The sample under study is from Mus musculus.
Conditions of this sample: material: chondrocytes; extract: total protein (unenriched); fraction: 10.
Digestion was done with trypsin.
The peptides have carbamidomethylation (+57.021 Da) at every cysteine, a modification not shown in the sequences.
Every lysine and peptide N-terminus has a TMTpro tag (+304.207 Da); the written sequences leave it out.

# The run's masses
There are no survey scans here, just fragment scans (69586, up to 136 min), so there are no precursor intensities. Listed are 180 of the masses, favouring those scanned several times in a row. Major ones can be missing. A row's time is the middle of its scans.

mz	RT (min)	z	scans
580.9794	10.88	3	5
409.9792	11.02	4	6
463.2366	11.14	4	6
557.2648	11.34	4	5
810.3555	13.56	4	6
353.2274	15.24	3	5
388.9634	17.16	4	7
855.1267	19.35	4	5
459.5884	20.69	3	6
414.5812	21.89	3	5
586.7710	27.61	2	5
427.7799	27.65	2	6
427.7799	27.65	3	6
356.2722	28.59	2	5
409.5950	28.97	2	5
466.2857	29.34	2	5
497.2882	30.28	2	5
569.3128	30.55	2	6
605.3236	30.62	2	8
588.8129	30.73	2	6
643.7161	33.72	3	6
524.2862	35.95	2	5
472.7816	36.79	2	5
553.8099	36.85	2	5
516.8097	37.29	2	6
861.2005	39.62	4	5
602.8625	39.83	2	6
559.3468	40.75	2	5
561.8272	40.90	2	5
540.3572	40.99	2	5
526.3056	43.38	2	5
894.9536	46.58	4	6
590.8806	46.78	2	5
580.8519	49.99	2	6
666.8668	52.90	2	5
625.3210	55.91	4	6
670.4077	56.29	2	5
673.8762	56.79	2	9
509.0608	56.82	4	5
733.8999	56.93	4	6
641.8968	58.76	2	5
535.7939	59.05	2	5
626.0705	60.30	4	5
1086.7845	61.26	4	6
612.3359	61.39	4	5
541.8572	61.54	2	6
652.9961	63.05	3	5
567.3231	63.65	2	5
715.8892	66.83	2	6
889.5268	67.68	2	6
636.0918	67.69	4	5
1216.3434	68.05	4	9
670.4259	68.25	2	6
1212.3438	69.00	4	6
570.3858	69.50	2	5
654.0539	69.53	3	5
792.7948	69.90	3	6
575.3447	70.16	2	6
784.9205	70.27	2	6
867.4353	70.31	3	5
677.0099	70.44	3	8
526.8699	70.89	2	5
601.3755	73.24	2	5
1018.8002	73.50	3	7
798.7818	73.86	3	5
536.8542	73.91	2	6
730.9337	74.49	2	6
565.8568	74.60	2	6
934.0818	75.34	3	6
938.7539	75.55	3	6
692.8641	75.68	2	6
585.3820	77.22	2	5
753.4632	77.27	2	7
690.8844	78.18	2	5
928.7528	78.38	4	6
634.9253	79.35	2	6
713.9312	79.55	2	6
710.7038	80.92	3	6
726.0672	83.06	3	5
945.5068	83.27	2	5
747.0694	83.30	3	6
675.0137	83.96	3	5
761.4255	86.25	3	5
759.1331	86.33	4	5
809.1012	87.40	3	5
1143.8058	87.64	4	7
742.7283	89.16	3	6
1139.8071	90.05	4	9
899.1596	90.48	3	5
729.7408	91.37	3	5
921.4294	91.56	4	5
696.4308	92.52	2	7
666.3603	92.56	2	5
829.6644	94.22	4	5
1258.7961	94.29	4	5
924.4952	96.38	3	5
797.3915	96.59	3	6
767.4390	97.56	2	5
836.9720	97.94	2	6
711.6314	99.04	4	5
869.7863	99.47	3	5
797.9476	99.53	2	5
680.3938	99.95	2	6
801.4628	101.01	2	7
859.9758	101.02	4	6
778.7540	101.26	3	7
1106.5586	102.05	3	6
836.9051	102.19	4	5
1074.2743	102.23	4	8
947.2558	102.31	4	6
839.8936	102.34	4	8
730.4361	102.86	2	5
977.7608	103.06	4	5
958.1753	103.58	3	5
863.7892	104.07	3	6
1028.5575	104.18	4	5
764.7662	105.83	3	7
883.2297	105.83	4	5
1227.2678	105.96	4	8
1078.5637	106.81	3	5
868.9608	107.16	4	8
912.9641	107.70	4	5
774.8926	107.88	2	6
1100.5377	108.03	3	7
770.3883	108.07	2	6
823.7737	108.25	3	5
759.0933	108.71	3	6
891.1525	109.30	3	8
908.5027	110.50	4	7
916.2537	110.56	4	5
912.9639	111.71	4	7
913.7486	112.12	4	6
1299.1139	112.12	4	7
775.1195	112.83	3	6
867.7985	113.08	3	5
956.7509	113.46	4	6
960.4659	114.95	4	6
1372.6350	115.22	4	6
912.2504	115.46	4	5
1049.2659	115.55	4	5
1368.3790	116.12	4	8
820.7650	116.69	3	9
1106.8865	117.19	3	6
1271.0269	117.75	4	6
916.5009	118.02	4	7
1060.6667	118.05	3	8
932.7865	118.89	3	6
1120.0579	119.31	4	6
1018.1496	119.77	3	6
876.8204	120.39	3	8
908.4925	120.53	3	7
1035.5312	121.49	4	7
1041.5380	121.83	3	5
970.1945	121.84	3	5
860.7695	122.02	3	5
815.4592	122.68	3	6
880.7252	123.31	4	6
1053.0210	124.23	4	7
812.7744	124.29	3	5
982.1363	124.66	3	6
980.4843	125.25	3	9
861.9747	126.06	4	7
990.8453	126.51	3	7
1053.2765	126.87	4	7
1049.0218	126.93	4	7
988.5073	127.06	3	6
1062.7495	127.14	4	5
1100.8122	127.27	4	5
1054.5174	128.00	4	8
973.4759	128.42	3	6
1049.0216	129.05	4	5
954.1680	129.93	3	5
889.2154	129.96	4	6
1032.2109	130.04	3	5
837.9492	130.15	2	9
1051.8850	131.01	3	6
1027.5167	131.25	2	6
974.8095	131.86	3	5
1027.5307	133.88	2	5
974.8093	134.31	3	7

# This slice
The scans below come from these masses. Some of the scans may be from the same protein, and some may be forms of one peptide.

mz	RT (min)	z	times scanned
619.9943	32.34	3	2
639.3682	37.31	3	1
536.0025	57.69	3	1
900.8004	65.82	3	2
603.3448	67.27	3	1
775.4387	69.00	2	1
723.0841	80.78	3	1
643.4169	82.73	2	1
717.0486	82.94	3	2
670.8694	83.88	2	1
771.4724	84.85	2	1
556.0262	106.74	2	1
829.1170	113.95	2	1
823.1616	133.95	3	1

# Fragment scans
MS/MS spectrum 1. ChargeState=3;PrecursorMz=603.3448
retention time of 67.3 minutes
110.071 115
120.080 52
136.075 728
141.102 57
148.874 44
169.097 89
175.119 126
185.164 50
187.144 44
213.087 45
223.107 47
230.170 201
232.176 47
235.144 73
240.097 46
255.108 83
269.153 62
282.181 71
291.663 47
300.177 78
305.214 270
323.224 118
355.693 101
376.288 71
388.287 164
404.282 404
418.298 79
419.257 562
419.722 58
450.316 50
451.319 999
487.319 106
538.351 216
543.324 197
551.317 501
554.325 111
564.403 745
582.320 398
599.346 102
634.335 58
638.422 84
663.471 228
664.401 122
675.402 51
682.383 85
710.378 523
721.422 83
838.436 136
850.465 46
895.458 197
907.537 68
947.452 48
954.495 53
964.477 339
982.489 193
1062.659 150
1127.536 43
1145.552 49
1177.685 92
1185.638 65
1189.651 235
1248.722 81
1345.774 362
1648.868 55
Putative peptide: NYQQGSYVIK, probability 99%
What each peak is:
136.075	immonium Y
305.214	whole tag
419.257	b1+
451.319	y1+
554.325	a2+
564.403	y2+
582.320	b2+
663.471	y3+
682.383	a3+
710.378	b3+
838.436	b4+
895.458	b5+
954.495	a6+
964.477	b6-H2O+
982.489	b6+
1127.536	b7-H2O+
1145.552	b7+

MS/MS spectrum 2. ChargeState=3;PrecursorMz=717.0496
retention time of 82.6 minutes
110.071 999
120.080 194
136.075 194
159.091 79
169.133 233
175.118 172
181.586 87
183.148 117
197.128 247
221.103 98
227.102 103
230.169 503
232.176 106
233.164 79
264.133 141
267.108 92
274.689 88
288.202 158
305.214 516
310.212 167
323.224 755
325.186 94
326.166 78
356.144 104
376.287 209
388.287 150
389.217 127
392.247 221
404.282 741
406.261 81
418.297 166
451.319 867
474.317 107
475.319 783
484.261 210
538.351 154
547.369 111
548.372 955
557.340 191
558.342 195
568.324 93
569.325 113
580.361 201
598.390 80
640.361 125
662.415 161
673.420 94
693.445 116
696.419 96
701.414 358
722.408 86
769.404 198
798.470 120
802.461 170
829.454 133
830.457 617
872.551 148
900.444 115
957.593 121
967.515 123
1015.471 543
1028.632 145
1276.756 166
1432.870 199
Putative peptide: TYAEMDPTTAALEK, probability 99%
What each peak is:
136.075	immonium Y
305.214	whole tag
406.261	b1+
451.319	y1+
569.325	b2+
580.361	y2+
640.361	b3+
693.445	y3+
769.404	b4+
900.444	b5+
1015.471	b6+

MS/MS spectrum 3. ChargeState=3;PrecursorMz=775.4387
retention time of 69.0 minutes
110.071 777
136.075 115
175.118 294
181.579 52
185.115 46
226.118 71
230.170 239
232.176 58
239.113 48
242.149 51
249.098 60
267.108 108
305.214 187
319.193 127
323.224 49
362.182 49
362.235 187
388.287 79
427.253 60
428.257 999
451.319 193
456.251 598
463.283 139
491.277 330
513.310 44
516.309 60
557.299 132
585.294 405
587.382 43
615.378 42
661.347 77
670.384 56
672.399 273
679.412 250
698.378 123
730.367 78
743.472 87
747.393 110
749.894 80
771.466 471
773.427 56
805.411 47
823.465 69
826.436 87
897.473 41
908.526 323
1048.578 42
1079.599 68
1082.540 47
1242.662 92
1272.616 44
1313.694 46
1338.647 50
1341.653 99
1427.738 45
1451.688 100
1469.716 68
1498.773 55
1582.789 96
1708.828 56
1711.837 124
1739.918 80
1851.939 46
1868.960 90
Putative peptide: GPGVGVHVPATPQGSPMK, probability 99%
What each peak is:
110.071	immonium H
305.214	whole tag
362.235	b1+
451.319	y1+
516.309	b3+
587.382	a4+
615.378	b4+
672.399	b5+
679.412	y3+
743.472	a6+
771.466	b6+
823.465	y5+
908.526	b7+
1048.578	y7+

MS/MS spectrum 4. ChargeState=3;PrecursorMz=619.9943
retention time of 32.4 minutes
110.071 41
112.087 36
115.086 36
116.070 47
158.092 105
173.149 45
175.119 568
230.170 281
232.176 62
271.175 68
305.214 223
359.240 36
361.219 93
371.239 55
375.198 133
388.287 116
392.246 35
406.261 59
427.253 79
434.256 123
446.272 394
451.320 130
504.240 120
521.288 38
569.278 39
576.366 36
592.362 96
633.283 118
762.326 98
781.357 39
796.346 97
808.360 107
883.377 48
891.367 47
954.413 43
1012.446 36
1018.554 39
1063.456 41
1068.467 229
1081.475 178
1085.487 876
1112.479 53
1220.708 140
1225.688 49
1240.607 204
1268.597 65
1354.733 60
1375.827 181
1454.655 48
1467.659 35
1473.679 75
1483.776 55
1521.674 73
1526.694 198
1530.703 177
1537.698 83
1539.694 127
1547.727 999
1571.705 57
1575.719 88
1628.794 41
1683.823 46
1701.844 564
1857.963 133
Putative peptide: ETKEEEEAER, probability 99%
What each peak is:
112.087	immonium R-NH3
158.092	y1-NH3+
175.119	y1+
305.214	whole tag
375.198	y3+
406.261	a1+
434.256	b1+
504.240	y4+
633.283	y5+
762.326	y6+
891.367	y7+
1225.688	b5+
1354.733	b6+
1483.776	b7+
1857.963	prec+

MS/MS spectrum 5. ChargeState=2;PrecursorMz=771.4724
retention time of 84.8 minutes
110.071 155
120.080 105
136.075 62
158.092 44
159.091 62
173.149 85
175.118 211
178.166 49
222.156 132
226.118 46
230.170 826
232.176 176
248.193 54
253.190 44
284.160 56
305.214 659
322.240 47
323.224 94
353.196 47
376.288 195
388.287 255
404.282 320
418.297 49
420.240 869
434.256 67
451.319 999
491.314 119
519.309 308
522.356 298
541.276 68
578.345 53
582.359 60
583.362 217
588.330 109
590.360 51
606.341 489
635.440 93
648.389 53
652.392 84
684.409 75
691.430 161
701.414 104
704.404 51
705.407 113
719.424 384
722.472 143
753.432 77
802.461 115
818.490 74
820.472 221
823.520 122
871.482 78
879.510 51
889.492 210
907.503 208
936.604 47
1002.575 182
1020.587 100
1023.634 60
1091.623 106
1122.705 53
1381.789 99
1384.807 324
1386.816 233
Putative peptide: DVSLTSLAK, probability 99%
What each peak is:
305.214	whole tag
420.240	b1+
451.319	y1+
491.314	a2+
519.309	b2+
522.356	y2+
578.345	a3+
588.330	b3-H2O+
606.341	b3+
635.440	y3+
691.430	a4+
701.414	b4-H2O+
719.424	b4+
722.472	y4+
802.461	b5-H2O+
820.472	b5+
823.520	y5+
879.510	a6+
889.492	b6-H2O+
907.503	b6+
936.604	y6+
1002.575	b7-H2O+
1020.587	b7+
1023.634	y7+
1091.623	b8+
1122.705	y8+

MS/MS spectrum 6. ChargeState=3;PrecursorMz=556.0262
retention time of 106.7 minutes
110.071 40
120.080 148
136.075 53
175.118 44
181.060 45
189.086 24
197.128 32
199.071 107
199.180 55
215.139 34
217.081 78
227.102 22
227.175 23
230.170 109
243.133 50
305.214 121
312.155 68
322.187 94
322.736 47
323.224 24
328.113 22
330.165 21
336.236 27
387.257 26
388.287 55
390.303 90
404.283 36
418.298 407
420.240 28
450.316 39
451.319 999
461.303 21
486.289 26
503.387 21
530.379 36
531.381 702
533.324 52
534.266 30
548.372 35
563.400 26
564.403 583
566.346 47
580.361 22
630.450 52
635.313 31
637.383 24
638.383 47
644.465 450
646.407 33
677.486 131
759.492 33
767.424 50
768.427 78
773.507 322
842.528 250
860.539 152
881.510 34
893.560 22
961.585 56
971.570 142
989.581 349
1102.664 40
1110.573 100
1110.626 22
Putative peptide: IILESELIK, probability 99%
What each peak is:
189.086	internal-ES-CO
199.071	internal-ES-H2O
199.180	internal-IL-CO
215.139	internal-LE-CO
217.081	internal-ES
227.175	internal-IL
243.133	internal-LE
305.214	whole tag
312.155	internal-LES-H2O
330.165	internal-LES
390.303	a1+
418.298	b1+
451.319	y1+
503.387	a2+
531.381	b2+
564.403	y2+
644.465	b3+
677.486	y3+
773.507	b4+
842.528	b5-H2O+
860.539	b5+
893.560	y5+
961.585	a6+
971.570	b6-H2O+
989.581	b6+
1102.664	b7+

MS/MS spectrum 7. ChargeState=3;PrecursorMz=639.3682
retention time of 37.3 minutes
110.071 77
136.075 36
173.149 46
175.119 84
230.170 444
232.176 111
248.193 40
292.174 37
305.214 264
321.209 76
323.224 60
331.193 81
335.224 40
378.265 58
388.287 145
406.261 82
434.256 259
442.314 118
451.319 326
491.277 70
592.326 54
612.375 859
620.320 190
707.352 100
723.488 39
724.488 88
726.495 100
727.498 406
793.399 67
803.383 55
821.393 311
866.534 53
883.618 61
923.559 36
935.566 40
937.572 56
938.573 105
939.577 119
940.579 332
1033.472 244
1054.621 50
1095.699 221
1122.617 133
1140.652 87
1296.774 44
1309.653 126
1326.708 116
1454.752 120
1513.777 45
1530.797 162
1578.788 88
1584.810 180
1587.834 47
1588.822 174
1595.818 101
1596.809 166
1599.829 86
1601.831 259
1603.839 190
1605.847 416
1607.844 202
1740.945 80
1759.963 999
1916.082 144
Putative peptide: EGESNPDKK, probability 99%
What each peak is:
305.214	whole tag
406.261	a1+
434.256	b1+
442.314	y2++
451.319	y1+
491.277	b2+
592.326	a3+
620.320	b3+
707.352	b4+
793.399	a5+
803.383	b5-H2O+
821.393	b5+
883.618	y2+
1033.472	b7+
1095.699	y4+
1296.774	y6+
1916.082	prec+

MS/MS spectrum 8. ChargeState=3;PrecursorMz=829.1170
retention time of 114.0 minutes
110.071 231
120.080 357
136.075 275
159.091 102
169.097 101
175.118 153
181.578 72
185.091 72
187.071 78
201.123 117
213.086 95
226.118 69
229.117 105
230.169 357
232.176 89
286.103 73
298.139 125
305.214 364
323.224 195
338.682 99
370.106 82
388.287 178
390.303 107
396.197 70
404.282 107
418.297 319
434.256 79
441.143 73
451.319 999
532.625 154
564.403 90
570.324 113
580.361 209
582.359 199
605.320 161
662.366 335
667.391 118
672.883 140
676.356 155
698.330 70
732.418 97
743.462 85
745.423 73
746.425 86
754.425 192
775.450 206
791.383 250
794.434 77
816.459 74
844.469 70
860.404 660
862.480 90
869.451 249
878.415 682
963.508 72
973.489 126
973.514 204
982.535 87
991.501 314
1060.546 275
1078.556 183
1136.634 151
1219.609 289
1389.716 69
Putative peptide: ENGADSILDLGLLDSSEK with an M+1 precursor, probability 99%
What each peak is:
187.071	internal-AD
201.123	internal-SI
229.117	internal-LD
305.214	whole tag
434.256	b1+
451.319	y1+
580.361	y2+
605.320	b3+
667.391	y3+
676.356	b4+
754.425	y4+
791.383	b5+
860.404	b6-H2O+
869.451	y5+
878.415	b6+
963.508	a7+
973.489	b7-H2O+
982.535	y6+
991.501	b7+
1219.609	b9+
1389.716	b11+

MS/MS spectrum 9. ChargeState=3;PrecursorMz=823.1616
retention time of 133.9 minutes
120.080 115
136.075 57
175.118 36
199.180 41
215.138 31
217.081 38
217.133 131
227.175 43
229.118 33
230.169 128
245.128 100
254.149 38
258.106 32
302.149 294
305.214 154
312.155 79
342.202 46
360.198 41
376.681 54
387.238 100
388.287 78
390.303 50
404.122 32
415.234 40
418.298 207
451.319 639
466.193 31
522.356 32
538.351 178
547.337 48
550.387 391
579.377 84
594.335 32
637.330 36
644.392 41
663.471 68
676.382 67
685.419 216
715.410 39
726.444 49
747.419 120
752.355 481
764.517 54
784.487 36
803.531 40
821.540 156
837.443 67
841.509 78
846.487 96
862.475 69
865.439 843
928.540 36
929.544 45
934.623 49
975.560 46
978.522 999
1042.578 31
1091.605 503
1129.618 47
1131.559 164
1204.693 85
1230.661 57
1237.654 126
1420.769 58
Putative peptide: CTADILLLDTLLGTLVK, probability 99%
What each peak is:
199.180	internal-IL-CO
215.138	internal-TL
217.081	internal-DT
227.175	internal-IL
229.118	internal-DI
305.214	whole tag
342.202	internal-DIL
451.319	y1+
550.387	y2+
637.330	b3+
663.471	y3+
752.355	b4+
764.517	y4+
803.531	y5-H2O+
821.540	y5+
837.443	a5+
865.439	b5+
934.623	y6+
978.522	b6+
1091.605	b7+
1204.693	b8+
1420.769	b10+

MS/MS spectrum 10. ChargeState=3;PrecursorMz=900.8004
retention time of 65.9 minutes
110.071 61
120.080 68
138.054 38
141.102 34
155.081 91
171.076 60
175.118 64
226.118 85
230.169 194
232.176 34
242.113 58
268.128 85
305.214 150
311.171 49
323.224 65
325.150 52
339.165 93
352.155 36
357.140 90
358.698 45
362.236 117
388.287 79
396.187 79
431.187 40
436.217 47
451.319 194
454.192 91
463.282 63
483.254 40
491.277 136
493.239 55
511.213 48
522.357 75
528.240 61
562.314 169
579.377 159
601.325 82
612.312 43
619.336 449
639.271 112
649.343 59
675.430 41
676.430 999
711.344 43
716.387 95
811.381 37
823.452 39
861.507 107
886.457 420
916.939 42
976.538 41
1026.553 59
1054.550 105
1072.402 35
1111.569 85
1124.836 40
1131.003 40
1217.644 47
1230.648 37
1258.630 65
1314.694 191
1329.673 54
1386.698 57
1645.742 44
Putative peptide: GEAGPP(ox)GPAGFAGPP(ox)GADGQPGAK, probability 75%; something unlisted, probability 25%
What each peak is:
120.080	immonium F
155.081	internal-GP
171.076	internal-P(ox)G
226.118	internal-QP
242.113	internal-P(ox)GA
268.128	internal-GPP(ox)
305.214	whole tag
325.150	internal-GPP(ox)G
339.165	internal-AGPP(ox)
357.140	internal-P(ox)GAD
362.236	b1+
396.187	internal-P(ox)GPAG
436.217	internal-PP(ox)GPA
451.319	y1+
454.192	internal-PP(ox)GAD
463.282	a2+
491.277	b2+
493.239	internal-PP(ox)GPAG
511.213	internal-PP(ox)GADG
522.357	y2+
562.314	b3+
579.377	y3+
601.325	b4-H2O+
619.336	b4+
649.343	y11-NH3++
676.430	y4+
716.387	b5+
861.507	y6+
886.457	b7+
976.538	y7+
1026.553	a9+
1054.550	b9+
1111.569	b10+
1217.644	y10+
1230.648	a11+
1258.630	b11+
1314.694	y11+
1329.673	b12+
1386.698	b13+

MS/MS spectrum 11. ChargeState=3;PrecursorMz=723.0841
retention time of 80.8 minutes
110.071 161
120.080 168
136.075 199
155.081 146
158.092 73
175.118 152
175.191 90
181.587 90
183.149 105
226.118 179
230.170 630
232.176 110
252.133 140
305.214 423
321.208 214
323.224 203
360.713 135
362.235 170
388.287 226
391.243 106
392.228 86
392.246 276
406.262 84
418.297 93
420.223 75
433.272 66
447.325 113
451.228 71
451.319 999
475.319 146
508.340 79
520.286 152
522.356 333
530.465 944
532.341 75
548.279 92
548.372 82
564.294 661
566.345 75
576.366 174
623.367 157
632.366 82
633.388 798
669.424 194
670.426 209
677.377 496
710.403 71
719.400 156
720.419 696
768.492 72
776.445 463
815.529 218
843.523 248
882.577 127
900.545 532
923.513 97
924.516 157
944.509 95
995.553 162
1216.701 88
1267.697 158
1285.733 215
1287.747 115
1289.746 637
Putative peptide: GLTGPIGPPGPAGAPGDK, probability 99%
What each peak is:
226.118	internal-GPA
252.133	internal-GPP
305.214	whole tag
360.713	y4++
362.235	b1+
420.223	internal-PPGPA
447.325	a2+
451.228	internal-PGPAGA
451.319	y1+
475.319	b2+
548.372	a3+
566.345	y2+
576.366	b3+
623.367	y3+
633.388	b4+
710.403	y13-H2O++
719.400	y13++
720.419	y4+
815.529	a6+
843.523	b6+
900.545	b7+
1267.697	y11+

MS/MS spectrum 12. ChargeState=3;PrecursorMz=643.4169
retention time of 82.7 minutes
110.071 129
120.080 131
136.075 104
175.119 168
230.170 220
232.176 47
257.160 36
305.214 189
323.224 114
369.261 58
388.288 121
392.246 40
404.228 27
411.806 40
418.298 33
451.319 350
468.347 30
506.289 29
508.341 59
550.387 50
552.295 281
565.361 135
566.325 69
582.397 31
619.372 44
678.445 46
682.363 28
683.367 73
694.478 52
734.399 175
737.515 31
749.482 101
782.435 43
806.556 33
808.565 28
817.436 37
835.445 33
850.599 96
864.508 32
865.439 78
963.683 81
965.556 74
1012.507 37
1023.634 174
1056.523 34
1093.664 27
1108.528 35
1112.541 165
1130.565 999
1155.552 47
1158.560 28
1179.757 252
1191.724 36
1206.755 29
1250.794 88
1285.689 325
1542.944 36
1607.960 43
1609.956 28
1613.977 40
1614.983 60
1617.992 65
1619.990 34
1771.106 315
Putative peptide: KLITDALNK, probability 99%
What each peak is:
305.214	whole tag
369.261	b1++
451.319	y1+
565.361	y2+
678.445	y3+
737.515	b1+
749.482	y4+
850.599	b2+
864.508	y5+
963.683	b3+
965.556	y6+
1179.757	b5+
1191.724	y8+
1250.794	b6+
Another precursor seems to contribute: SLNDMFVR/2 at m/z 643.35, with y1+ 175.119, y4+ 552.295, b3+ 619.372, b4+ 734.399, b5+ 865.439, b6+ 1012.507

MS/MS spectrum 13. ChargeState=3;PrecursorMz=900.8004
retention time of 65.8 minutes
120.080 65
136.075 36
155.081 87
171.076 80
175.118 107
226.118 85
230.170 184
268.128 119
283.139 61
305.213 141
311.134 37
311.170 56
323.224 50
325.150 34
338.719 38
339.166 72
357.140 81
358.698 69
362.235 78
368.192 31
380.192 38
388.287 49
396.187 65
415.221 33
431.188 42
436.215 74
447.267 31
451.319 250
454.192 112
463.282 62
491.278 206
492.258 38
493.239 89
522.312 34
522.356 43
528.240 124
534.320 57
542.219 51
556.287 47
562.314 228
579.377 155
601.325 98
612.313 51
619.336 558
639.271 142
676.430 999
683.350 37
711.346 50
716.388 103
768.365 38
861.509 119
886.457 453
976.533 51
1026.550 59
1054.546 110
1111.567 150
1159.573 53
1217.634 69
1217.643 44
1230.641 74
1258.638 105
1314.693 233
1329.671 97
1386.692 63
Putative peptide: GEAGPP(ox)GPAGFAGPP(ox)GADGQPGAK, probability 75%; something unlisted, probability 25%
What each peak is:
120.080	immonium F
155.081	internal-GP
171.076	internal-P(ox)G
226.118	internal-QP
268.128	internal-GPP(ox)
283.139	internal-GQP
305.213	whole tag
325.150	internal-GPP(ox)G
338.719	y4++
339.166	internal-AGPP(ox)
357.140	internal-P(ox)GAD
362.235	b1+
396.187	internal-P(ox)GPAG
436.215	internal-PP(ox)GPA
451.319	y1+
454.192	internal-PP(ox)GAD
463.282	a2+
491.278	b2+
493.239	internal-PP(ox)GPAG
522.356	y2+
534.320	a3+
542.219	internal-P(ox)GADGQ
562.314	b3+
579.377	y3+
601.325	b4-H2O+
619.336	b4+
676.430	y4+
716.388	b5+
861.509	y6+
886.457	b7+
976.533	y7+
1026.550	a9+
1054.546	b9+
1111.567	b10+
1217.643	y10+
1230.641	a11+
1258.638	b11+
1314.693	y11+
1329.671	b12+
1386.692	b13+

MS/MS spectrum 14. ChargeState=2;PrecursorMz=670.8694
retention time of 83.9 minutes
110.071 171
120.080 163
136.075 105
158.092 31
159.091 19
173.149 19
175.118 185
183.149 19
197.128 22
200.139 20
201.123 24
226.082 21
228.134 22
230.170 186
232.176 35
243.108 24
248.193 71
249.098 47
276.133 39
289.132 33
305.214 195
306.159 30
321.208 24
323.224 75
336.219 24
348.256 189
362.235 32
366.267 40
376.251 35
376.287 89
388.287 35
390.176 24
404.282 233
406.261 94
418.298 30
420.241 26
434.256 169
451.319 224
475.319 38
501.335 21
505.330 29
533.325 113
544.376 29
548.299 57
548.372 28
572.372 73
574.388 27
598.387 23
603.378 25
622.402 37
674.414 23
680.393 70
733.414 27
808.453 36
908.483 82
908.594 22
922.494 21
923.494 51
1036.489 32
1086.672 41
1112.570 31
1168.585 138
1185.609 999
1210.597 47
Putative peptide: EVFQNIMR, probability 99%
What each peak is:
120.080	immonium F
158.092	y1-NH3+
175.118	y1+
289.132	y2-NH3+
305.214	whole tag
306.159	y2+
406.261	a1+
434.256	b1+
505.330	a2+
533.325	b2+
680.393	b3+
808.453	b4+
922.494	b5+

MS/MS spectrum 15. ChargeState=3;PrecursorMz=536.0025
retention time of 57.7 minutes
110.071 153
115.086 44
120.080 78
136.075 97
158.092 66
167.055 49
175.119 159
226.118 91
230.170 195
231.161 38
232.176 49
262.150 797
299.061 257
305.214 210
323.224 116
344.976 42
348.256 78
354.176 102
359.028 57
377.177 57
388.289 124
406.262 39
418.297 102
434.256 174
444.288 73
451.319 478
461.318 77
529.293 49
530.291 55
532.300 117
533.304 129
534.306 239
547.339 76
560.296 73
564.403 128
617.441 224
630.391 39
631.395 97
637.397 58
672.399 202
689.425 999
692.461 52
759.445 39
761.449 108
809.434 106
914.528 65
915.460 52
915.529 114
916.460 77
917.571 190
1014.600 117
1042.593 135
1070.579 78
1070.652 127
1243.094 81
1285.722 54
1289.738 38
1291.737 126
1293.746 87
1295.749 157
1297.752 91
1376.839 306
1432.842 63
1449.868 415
Putative peptide: RLDPQQIK, probability 99%
What each peak is:
231.161	b1++
305.214	whole tag
354.176	internal-PQQ
451.319	y1+
461.318	b1+
564.403	y2+
672.399	b3-NH3+
689.425	b3+
692.461	y3+
914.528	b5+
917.571	y5+
1014.600	a6+
1042.593	b6+

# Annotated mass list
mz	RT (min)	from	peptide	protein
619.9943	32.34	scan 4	ETKEEEEAER	Ubr5
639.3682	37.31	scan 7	EGESNPDKK	Ubr5
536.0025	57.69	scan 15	RLDPQQIK	Prkg2
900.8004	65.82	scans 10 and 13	GEAGPP(ox)GPAGFAGPP(ox)GADGQPGAK (uncertain)	Col1a1, if the peptide is right
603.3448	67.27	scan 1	NYQQGSYVIK	Prkg2
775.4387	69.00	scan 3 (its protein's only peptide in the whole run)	GPGVGVHVPATPQGSPMK	Tbcel (rests on one peptide)
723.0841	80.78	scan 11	GLTGPIGPPGPAGAPGDK	Col1a1
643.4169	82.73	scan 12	KLITDALNK	Prkg2
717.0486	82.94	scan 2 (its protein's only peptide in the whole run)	TYAEMDPTTAALEK	Kat8 (rests on one peptide)
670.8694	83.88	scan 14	EVFQNIMR	Prkg2
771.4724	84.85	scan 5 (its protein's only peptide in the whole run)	DVSLTSLAK	Gemin4 (rests on one peptide)
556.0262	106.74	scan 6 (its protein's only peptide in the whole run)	IILESELIK	Thada (rests on one peptide)
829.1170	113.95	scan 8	ENGADSILDLGLLDSSEK with an M+1 precursor	Ubr5
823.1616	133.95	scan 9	CTADILLLDTLLGTLVK	Ubr5

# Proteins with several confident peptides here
- Scans 1, 12, 14 and 15: 4 peptides of cGMP-dependent protein kinase (Prkg2, Q8CAH8). These scans cover residues 157-165, 171-178, 188-197 and 260-267 of its 762 residues.
- Scans 4, 7, 8 and 9: 4 peptides of E3 ubiquitin-protein ligase UBR5 (Ubr5, Q80TP3). These scans cover residues 332-340, 931-940, 1385-1401 and 2449-2466 of its 2792 residues.